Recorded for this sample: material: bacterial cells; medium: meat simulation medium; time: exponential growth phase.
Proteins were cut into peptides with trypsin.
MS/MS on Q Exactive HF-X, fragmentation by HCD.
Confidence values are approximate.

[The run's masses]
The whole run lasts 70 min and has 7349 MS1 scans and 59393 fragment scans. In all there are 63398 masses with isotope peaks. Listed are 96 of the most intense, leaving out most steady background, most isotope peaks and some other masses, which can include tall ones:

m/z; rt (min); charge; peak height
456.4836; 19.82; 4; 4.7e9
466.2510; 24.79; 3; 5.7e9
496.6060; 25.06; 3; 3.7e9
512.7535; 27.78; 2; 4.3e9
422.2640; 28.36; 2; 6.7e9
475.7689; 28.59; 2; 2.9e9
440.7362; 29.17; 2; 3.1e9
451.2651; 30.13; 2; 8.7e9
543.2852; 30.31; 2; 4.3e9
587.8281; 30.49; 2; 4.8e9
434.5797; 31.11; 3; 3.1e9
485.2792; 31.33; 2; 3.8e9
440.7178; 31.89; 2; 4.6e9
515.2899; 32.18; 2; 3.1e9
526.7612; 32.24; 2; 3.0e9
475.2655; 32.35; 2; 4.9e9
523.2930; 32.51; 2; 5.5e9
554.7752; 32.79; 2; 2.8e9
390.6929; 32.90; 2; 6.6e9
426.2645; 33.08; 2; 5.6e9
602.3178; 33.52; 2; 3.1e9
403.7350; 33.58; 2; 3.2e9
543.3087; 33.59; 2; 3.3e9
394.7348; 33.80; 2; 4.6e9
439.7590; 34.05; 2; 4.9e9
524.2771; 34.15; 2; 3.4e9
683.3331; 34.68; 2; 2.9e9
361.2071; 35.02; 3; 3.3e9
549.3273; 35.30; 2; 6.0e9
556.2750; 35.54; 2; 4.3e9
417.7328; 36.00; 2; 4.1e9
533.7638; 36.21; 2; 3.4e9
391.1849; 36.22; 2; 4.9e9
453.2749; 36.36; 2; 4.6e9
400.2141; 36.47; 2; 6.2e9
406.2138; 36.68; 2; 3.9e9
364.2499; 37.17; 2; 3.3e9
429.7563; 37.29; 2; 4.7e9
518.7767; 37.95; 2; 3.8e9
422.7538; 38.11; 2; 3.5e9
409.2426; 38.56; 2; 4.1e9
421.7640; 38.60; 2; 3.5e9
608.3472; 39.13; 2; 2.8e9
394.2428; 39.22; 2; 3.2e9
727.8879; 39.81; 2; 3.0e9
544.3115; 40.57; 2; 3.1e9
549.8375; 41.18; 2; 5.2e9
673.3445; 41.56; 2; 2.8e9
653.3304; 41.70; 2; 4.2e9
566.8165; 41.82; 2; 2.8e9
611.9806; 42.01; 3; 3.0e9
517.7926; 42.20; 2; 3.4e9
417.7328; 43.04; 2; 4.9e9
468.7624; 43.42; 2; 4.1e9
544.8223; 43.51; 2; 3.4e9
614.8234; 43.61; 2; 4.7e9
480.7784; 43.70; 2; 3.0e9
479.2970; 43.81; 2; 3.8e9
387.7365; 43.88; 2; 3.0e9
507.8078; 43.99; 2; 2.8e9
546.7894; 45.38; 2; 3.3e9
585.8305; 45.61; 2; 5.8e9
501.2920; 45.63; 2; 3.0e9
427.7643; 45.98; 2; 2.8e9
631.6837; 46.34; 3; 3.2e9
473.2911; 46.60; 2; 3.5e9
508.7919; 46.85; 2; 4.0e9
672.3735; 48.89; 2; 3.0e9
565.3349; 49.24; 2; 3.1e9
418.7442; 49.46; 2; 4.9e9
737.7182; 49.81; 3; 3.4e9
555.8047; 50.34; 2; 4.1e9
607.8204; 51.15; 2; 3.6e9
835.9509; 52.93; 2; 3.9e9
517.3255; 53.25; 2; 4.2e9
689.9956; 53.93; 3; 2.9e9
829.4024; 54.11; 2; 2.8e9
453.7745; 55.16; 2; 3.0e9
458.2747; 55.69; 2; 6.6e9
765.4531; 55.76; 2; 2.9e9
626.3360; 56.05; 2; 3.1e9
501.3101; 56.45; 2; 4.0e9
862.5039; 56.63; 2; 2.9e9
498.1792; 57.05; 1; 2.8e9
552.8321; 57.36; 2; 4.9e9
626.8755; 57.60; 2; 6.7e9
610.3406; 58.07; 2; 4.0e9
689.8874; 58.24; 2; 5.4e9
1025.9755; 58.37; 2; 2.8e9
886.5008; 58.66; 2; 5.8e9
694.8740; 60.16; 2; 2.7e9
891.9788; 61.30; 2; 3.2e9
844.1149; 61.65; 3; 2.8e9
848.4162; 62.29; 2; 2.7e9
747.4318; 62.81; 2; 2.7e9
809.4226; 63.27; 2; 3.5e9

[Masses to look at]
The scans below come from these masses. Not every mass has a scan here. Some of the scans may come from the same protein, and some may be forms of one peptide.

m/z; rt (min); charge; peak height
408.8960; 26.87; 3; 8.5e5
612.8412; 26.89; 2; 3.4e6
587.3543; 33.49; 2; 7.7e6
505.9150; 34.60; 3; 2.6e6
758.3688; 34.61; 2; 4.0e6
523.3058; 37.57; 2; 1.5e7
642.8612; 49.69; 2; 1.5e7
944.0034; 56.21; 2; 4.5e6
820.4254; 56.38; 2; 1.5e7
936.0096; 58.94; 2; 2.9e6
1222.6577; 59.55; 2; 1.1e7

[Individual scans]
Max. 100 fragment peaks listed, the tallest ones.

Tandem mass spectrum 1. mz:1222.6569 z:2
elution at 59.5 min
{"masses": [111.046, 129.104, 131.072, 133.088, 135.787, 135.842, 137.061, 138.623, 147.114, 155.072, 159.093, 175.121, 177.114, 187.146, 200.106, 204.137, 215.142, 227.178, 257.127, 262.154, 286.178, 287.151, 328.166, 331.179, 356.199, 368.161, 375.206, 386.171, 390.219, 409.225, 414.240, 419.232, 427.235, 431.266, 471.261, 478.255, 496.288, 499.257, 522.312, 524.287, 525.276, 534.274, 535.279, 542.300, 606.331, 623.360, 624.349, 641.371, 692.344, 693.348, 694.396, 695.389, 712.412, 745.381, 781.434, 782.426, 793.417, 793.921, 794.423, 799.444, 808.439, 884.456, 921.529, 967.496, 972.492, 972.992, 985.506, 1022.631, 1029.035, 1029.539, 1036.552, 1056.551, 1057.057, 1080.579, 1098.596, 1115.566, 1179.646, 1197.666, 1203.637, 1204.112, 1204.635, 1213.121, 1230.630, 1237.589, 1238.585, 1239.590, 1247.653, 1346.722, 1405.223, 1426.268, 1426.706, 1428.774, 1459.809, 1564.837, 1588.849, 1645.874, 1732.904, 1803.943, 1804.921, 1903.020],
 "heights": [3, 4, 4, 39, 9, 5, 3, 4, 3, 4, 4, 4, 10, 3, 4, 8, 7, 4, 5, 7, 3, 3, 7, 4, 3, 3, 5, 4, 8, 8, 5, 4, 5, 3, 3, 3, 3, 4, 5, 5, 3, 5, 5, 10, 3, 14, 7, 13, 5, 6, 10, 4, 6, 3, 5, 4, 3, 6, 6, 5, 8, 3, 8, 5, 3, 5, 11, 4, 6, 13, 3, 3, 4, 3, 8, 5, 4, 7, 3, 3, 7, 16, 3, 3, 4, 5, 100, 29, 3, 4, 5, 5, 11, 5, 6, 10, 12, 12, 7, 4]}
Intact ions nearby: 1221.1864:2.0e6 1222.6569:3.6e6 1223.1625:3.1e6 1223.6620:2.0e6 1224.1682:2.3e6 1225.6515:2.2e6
ID: TLAQQVASGEIVPNDINATLFSR
Certainty: secure, 99%
Protein: Isoprenyl transferase (C122C_1808, A0ABM9V062)
Fragment assignments: 175.121 is y1, 187.146 is a2, 200.106 is int AQ, 215.142 is b2, 257.127 is int QQ, 262.154 is y2, 286.178 is b3, 328.166 is int AQQ, 356.199 is int QQV, 409.225 is y3, 414.240 is b4, 427.235 is int AQQV, 522.312 is y4, 524.287 is b5-H2O, 525.276 is b5-NH3, 542.300 is b5, 606.331 is y5-NH3, 623.360 is y5, 624.349 is b6-NH3, 641.371 is b6, 694.396 is y6, 695.389 is b7-NH3, 712.412 is b7, 781.434 is b8-H2O, 799.444 is b8, 808.439 is y7, 921.529 is y8, 967.496 is b10-H2O, 985.506 is b10, 1036.552 is y9, 1080.579 is b11-H2O, 1098.596 is b11, 1179.646 is b12-H2O, 1197.666 is b12, 1230.630 is y11-NH3, 1247.653 is y11, 1346.722 is y12, 1459.809 is y13, 1588.849 is y14, 1645.874 is y15, 1732.904 is y16, 1803.943 is y17, 1804.921 is b18-NH3, 1903.020 is y18

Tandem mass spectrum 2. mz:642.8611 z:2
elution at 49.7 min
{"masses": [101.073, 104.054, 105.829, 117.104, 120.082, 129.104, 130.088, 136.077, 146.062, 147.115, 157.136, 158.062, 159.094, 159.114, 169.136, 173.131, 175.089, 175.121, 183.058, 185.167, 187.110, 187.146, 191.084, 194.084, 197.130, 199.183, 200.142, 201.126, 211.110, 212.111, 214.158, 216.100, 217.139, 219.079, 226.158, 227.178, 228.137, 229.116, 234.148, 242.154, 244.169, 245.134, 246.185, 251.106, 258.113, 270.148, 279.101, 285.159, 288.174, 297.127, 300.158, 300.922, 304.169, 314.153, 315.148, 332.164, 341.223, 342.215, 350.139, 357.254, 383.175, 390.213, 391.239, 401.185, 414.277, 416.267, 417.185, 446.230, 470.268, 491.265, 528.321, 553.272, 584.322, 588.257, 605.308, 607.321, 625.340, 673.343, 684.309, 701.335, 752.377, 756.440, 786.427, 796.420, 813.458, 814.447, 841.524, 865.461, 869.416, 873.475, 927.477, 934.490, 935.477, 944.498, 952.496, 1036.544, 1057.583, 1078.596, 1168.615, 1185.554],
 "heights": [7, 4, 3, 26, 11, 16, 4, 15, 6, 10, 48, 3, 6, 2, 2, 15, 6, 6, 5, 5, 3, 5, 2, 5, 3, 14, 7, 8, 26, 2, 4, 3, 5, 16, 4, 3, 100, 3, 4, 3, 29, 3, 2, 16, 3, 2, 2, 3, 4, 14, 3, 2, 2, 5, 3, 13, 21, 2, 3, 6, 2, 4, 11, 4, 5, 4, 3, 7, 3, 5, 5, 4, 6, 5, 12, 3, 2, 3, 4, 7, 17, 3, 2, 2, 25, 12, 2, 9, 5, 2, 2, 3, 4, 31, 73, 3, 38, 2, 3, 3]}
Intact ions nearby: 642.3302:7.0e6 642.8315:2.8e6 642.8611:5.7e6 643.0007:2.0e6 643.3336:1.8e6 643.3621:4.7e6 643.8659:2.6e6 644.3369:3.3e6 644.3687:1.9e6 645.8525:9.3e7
ID: VQIMGDINGLPK
Certainty: secure, 99%
Protein: Isoprenyl transferase (C122C_1808, A0ABM9V062)
Fragment assignments: 101.073 is immonium Q, 104.054 is immonium M, 129.104 is y1-H2O, 130.088 is y1-NH3, 147.115 is y1, 200.142 is a2, 211.110 is b2-NH3, 226.158 is y2-H2O, 228.137 is b2, 244.169 is y2, 285.159 is int ING, 341.223 is b3, 357.254 is y3, 414.277 is y4, 417.185 is int IMGD, 528.321 is y5, 584.322 is y11-H2O^2, 756.440 is y7, 813.458 is y8, 927.477 is y9-NH3, 944.498 is y9, 1057.583 is y10, 1168.615 is y11-NH3

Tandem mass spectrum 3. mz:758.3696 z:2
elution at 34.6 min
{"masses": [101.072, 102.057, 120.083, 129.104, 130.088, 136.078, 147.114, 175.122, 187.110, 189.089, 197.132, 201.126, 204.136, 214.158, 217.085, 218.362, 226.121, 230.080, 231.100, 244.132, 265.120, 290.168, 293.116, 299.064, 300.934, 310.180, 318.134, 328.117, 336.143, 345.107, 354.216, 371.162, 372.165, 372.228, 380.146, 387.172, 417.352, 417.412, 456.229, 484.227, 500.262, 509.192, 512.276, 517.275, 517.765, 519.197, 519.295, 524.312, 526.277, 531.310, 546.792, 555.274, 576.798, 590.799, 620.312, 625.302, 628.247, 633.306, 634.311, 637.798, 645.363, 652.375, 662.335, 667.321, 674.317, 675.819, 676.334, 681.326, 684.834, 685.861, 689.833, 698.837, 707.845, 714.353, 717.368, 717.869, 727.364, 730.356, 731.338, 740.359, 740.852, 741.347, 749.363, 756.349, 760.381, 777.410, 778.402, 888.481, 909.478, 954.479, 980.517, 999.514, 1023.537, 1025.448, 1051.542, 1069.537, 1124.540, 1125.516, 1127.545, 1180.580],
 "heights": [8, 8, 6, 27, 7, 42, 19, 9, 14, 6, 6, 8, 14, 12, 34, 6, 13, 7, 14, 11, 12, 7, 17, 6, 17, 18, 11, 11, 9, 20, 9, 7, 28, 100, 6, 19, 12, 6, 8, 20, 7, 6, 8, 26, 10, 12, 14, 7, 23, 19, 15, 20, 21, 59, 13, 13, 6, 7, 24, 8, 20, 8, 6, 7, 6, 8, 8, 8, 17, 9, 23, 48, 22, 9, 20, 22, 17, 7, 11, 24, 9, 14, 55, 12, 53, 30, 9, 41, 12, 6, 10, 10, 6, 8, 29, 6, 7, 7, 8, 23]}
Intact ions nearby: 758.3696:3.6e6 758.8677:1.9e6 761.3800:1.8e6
ID: RFGGLNDKYESET
Certainty: secure, 99%
Protein: Isoprenyl transferase (C122C_1808, A0ABM9V062)
Fragment assignments: 102.057 is y1-H2O, 120.083 is immonium F, 136.078 is immonium Y, 231.100 is y2-H2O, 318.134 is y3-H2O, 336.143 is y3, 380.146 is int YES, 509.192 is int YESE, 517.275 is b9-H2O^2, 517.765 is b9-NH3^2, 526.277 is b9^2, 531.310 is b5, 590.799 is b10^2, 625.302 is b11-H2O^2, 628.247 is y5, 634.311 is b11^2, 645.363 is b6, 689.833 is b12-H2O^2, 698.837 is b12^2, 749.363 is parent-H2O^2, 756.349 is y6, 760.381 is b7, 888.481 is b8, 1051.542 is b9, 1180.580 is b10

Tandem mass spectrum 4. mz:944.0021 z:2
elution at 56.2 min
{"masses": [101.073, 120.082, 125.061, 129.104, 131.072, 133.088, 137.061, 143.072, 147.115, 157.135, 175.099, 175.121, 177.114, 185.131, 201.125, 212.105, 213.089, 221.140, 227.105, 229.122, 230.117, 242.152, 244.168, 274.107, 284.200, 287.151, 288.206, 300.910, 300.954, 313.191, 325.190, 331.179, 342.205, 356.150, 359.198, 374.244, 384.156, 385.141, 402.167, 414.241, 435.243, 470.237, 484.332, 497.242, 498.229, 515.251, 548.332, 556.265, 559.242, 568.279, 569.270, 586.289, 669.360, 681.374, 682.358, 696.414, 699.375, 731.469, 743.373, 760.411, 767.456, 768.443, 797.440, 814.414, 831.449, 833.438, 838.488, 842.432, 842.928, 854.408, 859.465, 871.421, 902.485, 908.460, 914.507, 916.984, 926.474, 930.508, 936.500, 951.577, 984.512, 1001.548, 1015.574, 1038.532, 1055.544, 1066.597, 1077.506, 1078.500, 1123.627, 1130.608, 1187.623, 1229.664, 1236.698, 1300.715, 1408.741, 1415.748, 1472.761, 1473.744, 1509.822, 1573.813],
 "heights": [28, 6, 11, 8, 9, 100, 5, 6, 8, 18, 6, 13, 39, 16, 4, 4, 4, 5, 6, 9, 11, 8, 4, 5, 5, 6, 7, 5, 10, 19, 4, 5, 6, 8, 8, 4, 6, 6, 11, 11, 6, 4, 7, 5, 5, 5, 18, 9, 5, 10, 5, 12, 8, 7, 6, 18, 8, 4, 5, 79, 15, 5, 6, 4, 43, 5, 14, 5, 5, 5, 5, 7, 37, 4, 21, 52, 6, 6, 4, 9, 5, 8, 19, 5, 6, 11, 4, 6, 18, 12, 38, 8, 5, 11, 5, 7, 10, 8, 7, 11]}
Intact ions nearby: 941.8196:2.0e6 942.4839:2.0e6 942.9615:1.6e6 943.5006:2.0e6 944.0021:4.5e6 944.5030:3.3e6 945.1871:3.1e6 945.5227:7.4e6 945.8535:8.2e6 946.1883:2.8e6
ID: ALQTGDLGDLAAPDLM[Oxidation]IR at M+1
Certainty: secure, 99%
Protein: Isoprenyl transferase (C122C_1808, A0ABM9V062)
Fragment assignments: 101.073 is immonium Q, 157.135 is a2, 175.121 is y1, 185.131 is b2, 274.107 is int TGD, 288.206 is y2, 313.191 is b3, 402.167 is int QTGD, 414.241 is b4, 435.243 is y3, 484.332 is y4-CH4SO, 548.332 is y4, 568.279 is b6-H2O, 569.270 is b6-NH3, 586.289 is b6, 681.374 is b7-H2O, 682.358 is b7-NH3, 696.414 is y6-CH4SO, 699.375 is b7, 743.373 is y6-NH3, 760.411 is y6, 767.456 is y7-CH4SO, 814.414 is y7-NH3, 831.449 is y7, 838.488 is y8-CH4SO, 842.432 is y16-H2O^2, 842.928 is y16-NH3^2, 854.408 is b9-NH3, 871.421 is b9, 902.485 is y8, 951.577 is y9-CH4SO, 984.512 is b10, 1015.574 is y9, 1038.532 is b11-NH3, 1055.544 is b11, 1066.597 is y10-CH4SO, 1123.627 is y11-CH4SO, 1130.608 is y10, 1187.623 is y11, 1300.715 is y12, 1415.748 is y13, 1472.761 is y14, 1573.813 is y15

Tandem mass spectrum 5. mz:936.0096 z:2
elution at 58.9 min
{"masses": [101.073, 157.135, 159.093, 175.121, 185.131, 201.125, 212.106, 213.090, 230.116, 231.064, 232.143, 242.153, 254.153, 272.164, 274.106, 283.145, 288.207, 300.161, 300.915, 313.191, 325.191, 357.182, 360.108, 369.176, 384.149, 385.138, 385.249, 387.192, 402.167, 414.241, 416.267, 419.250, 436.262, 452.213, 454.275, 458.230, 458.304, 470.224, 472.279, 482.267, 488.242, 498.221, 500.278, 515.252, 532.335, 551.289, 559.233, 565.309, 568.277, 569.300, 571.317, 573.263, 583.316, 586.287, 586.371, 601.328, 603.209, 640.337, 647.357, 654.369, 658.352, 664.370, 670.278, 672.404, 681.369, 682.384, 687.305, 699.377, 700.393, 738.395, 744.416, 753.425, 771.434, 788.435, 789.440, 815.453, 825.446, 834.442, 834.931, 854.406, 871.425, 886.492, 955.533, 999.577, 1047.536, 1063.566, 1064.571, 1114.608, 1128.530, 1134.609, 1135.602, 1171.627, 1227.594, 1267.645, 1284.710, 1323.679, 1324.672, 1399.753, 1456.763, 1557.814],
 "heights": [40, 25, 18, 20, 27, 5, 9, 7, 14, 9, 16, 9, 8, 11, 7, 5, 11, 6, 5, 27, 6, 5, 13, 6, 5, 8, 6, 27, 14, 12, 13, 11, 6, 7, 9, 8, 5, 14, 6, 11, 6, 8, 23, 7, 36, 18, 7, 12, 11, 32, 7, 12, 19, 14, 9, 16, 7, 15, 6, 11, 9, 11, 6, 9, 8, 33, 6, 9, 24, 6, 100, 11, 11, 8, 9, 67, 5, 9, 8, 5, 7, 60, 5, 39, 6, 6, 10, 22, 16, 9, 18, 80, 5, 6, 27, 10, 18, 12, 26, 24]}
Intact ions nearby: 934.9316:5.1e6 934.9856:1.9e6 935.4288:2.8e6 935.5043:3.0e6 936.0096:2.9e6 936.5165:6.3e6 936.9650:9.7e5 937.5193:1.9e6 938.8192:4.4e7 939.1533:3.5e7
ID: ALQTGDLGDLAAPDLMIR at M+1
Certainty: secure, 99%
Protein: Isoprenyl transferase (C122C_1808, A0ABM9V062)
Fragment assignments: 101.073 is immonium Q, 157.135 is a2, 175.121 is y1, 185.131 is b2, 212.106 is int QT-H2O, 213.090 is int PD, 230.116 is int QT, 242.153 is int LQ, 274.106 is int TGD, 288.207 is y2, 300.161 is int DLA, 313.191 is b3, 357.182 is int GDLA, 387.192 is int TGDL, 402.167 is int QTGD, 414.241 is b4, 419.250 is y3, 532.335 is y4, 568.277 is b6-H2O, 586.287 is b6, 647.357 is y5, 681.369 is b7-H2O, 699.377 is b7, 744.416 is y6, 815.453 is y7, 834.442 is y16-H2O^2, 834.931 is y16-NH3^2, 854.406 is b9-NH3, 871.425 is b9, 886.492 is y8, 999.577 is y9, 1114.608 is y10, 1171.627 is y11, 1284.710 is y12, 1399.753 is y13, 1456.763 is y14, 1557.814 is y15

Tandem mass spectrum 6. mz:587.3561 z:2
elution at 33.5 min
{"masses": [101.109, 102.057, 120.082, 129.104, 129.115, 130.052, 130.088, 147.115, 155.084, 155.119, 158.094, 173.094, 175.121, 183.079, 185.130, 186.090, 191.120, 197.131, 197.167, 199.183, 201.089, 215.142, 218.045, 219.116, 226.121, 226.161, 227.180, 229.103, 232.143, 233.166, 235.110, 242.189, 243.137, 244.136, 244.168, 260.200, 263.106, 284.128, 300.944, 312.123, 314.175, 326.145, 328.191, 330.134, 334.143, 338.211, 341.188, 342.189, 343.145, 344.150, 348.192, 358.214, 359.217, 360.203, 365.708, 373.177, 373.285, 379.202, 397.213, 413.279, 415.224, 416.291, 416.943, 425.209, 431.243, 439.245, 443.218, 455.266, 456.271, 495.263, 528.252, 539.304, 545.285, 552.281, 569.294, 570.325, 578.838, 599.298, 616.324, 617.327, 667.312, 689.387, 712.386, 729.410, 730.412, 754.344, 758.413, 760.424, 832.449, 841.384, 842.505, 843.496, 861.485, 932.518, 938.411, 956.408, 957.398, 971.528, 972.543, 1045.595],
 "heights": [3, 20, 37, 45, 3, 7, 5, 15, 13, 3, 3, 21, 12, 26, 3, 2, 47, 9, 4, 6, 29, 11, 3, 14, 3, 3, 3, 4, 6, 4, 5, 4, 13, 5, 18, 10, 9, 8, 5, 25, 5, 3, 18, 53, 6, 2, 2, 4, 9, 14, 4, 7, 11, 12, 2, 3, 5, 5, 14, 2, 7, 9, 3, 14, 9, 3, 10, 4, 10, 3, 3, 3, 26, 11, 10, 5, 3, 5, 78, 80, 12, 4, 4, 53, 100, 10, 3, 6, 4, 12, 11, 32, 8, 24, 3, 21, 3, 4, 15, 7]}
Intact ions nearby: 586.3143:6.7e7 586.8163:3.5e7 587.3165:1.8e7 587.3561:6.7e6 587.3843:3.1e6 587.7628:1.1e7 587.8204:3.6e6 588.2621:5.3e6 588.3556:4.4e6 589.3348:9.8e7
ID: KIATAASDLGVK
Certainty: probable, 90%
Protein: Isoprenyl transferase (C122C_1808, A0ABM9V062)
Fragment assignments: 101.109 is a1, 129.104 is y1-H2O, 130.088 is y1-NH3, 147.115 is y1, 242.189 is b2, 416.291 is y4, 431.243 is y9^2, 578.838 is parent-NH3^2, 689.387 is y7, 730.412 is a8, 758.413 is b8, 760.424 is y8, 861.485 is y9, 932.518 is y10, 1045.595 is y11
Probable second peptide in the scan: EAEIIANAGQR, charge 2, m/z 586.31; its peaks: 175.121 is y1, 201.089 is b2, 330.134 is b3, 360.203 is y3, 443.218 is b4, 545.285 is y5, 616.324 is y6, 729.410 is y7

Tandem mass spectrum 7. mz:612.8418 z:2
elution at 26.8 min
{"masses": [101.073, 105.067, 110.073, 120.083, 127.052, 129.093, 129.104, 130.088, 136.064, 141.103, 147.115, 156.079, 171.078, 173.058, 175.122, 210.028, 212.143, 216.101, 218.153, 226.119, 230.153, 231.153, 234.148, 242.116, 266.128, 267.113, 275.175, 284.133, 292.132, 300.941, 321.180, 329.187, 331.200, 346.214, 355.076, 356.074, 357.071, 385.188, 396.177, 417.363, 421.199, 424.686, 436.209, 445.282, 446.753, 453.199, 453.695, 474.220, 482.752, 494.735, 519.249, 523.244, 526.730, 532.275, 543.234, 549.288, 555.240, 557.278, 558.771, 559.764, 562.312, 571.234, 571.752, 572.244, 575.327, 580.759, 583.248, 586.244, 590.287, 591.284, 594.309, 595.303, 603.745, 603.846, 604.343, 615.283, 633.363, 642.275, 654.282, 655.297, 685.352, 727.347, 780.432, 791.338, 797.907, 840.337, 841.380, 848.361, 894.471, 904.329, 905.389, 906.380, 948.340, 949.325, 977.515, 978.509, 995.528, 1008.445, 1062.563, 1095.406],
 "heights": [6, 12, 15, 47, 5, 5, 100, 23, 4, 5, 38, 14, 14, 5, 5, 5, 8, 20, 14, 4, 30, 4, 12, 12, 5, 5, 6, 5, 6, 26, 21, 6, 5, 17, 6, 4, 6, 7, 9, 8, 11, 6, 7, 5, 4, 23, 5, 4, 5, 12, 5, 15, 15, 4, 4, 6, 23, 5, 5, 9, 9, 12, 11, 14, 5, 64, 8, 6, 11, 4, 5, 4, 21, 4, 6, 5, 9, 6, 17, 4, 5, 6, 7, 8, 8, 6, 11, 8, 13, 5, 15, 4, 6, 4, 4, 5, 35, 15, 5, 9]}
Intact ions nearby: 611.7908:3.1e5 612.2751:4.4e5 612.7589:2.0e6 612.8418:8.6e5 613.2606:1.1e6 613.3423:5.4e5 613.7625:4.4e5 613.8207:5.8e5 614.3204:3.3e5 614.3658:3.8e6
ID: TKTNFSTVQAK
Certainty: secure, 99%
Protein: Isoprenyl transferase (C122C_1808, A0ABM9V062)
Fragment assignments: 101.073 is immonium Q, 120.083 is immonium F, 129.104 is y1-H2O, 130.088 is y1-NH3, 147.115 is y1, 212.143 is b2-H2O, 218.153 is y2, 230.153 is b2, 329.187 is y3-NH3, 331.200 is b3, 346.214 is y3, 445.282 is y4, 562.312 is y10^2, 603.846 is parent-H2O^2, 604.343 is parent-H2O^2 13C, 633.363 is y6, 780.432 is y7, 894.471 is y8, 977.515 is y9-H2O, 978.509 is y9-NH3, 995.528 is y9

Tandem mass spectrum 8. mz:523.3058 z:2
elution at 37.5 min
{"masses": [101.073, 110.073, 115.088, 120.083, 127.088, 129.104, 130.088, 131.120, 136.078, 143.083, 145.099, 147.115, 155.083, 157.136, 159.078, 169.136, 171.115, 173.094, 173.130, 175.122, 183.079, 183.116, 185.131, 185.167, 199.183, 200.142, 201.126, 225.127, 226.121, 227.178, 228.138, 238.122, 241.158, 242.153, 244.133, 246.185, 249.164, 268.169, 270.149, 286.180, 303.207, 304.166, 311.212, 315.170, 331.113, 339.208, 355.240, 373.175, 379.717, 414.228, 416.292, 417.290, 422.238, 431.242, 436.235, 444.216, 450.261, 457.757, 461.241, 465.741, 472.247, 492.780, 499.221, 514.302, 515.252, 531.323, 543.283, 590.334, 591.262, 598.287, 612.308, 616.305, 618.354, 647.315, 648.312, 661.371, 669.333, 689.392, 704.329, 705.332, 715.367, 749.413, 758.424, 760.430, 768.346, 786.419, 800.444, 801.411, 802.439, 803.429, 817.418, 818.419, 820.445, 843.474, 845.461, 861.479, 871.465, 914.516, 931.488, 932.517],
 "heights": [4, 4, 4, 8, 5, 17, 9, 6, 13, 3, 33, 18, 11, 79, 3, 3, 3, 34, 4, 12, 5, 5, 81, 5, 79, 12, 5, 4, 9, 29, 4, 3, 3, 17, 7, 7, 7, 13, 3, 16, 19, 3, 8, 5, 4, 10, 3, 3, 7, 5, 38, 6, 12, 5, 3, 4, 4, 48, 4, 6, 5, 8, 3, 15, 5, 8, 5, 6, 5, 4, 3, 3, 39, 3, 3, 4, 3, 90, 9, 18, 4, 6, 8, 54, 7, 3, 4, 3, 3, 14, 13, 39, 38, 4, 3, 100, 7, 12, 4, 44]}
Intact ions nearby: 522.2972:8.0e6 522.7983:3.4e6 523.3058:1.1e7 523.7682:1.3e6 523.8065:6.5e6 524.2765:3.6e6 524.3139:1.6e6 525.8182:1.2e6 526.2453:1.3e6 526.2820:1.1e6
Against scan 6, this peptide measures about 128.10 Da lighter. Shared peaks include that scan's y1, y4, y7, y8, y9, y9^2 and y10.
ID: IATAASDLGVK
Certainty: secure, 99%
Protein: Isoprenyl transferase (C122C_1808, A0ABM9V062)
Fragment assignments: 115.088 is int AA-CO, 129.104 is y1-H2O, 130.088 is y1-NH3, 143.083 is int AA, 145.099 is int AT-CO, 147.115 is y1, 155.083 is int AT-H2O, 157.136 is a2, 159.078 is int AS, 171.115 is int LG, 173.094 is int AT, 185.131 is b2, 226.121 is int ATA-H2O, 244.133 is int ATA, 246.185 is y2, 268.169 is b3-H2O, 286.180 is b3, 303.207 is y3, 315.170 is int ATAA, 339.208 is b4-H2O, 373.175 is int SDLG, 416.292 is y4, 422.238 is y9-H2O^2, 431.242 is y9^2, 457.757 is y10-H2O^2, 514.302 is parent-H2O^2, 531.323 is y5, 612.308 is b7-H2O, 618.354 is y6, 689.392 is y7, 760.430 is y8, 843.474 is y9-H2O, 861.479 is y9, 932.517 is y10

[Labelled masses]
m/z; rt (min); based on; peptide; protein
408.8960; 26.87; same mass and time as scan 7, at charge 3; TKTNFSTVQAK; Isoprenyl transferase (A0ABM9V062)
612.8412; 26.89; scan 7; TKTNFSTVQAK; Isoprenyl transferase (A0ABM9V062)
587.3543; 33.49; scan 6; KIATAASDLGVK; Isoprenyl transferase (A0ABM9V062)
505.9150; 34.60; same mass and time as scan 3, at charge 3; RFGGLNDKYESET; Isoprenyl transferase (A0ABM9V062)
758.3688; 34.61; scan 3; RFGGLNDKYESET; Isoprenyl transferase (A0ABM9V062)
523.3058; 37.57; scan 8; IATAASDLGVK; Isoprenyl transferase (A0ABM9V062)
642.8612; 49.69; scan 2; VQIMGDINGLPK; Isoprenyl transferase (A0ABM9V062)
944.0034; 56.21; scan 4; ALQTGDLGDLAAPDLM[Oxidation]IR at M+1; Isoprenyl transferase (A0ABM9V062)
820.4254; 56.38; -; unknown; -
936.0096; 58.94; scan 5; ALQTGDLGDLAAPDLMIR at M+1; Isoprenyl transferase (A0ABM9V062)
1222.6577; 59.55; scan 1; TLAQQVASGEIVPNDINATLFSR; Isoprenyl transferase (A0ABM9V062)

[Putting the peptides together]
- Scans 1, 2, 3, 4, 5, 6, 7 and 8: 7 peptides of Isoprenyl transferase (C122C_1808, A0ABM9V062). These scans cover residues 6-16, 54-65, 109-120, 159-199 and 247-259 of its 259 residues.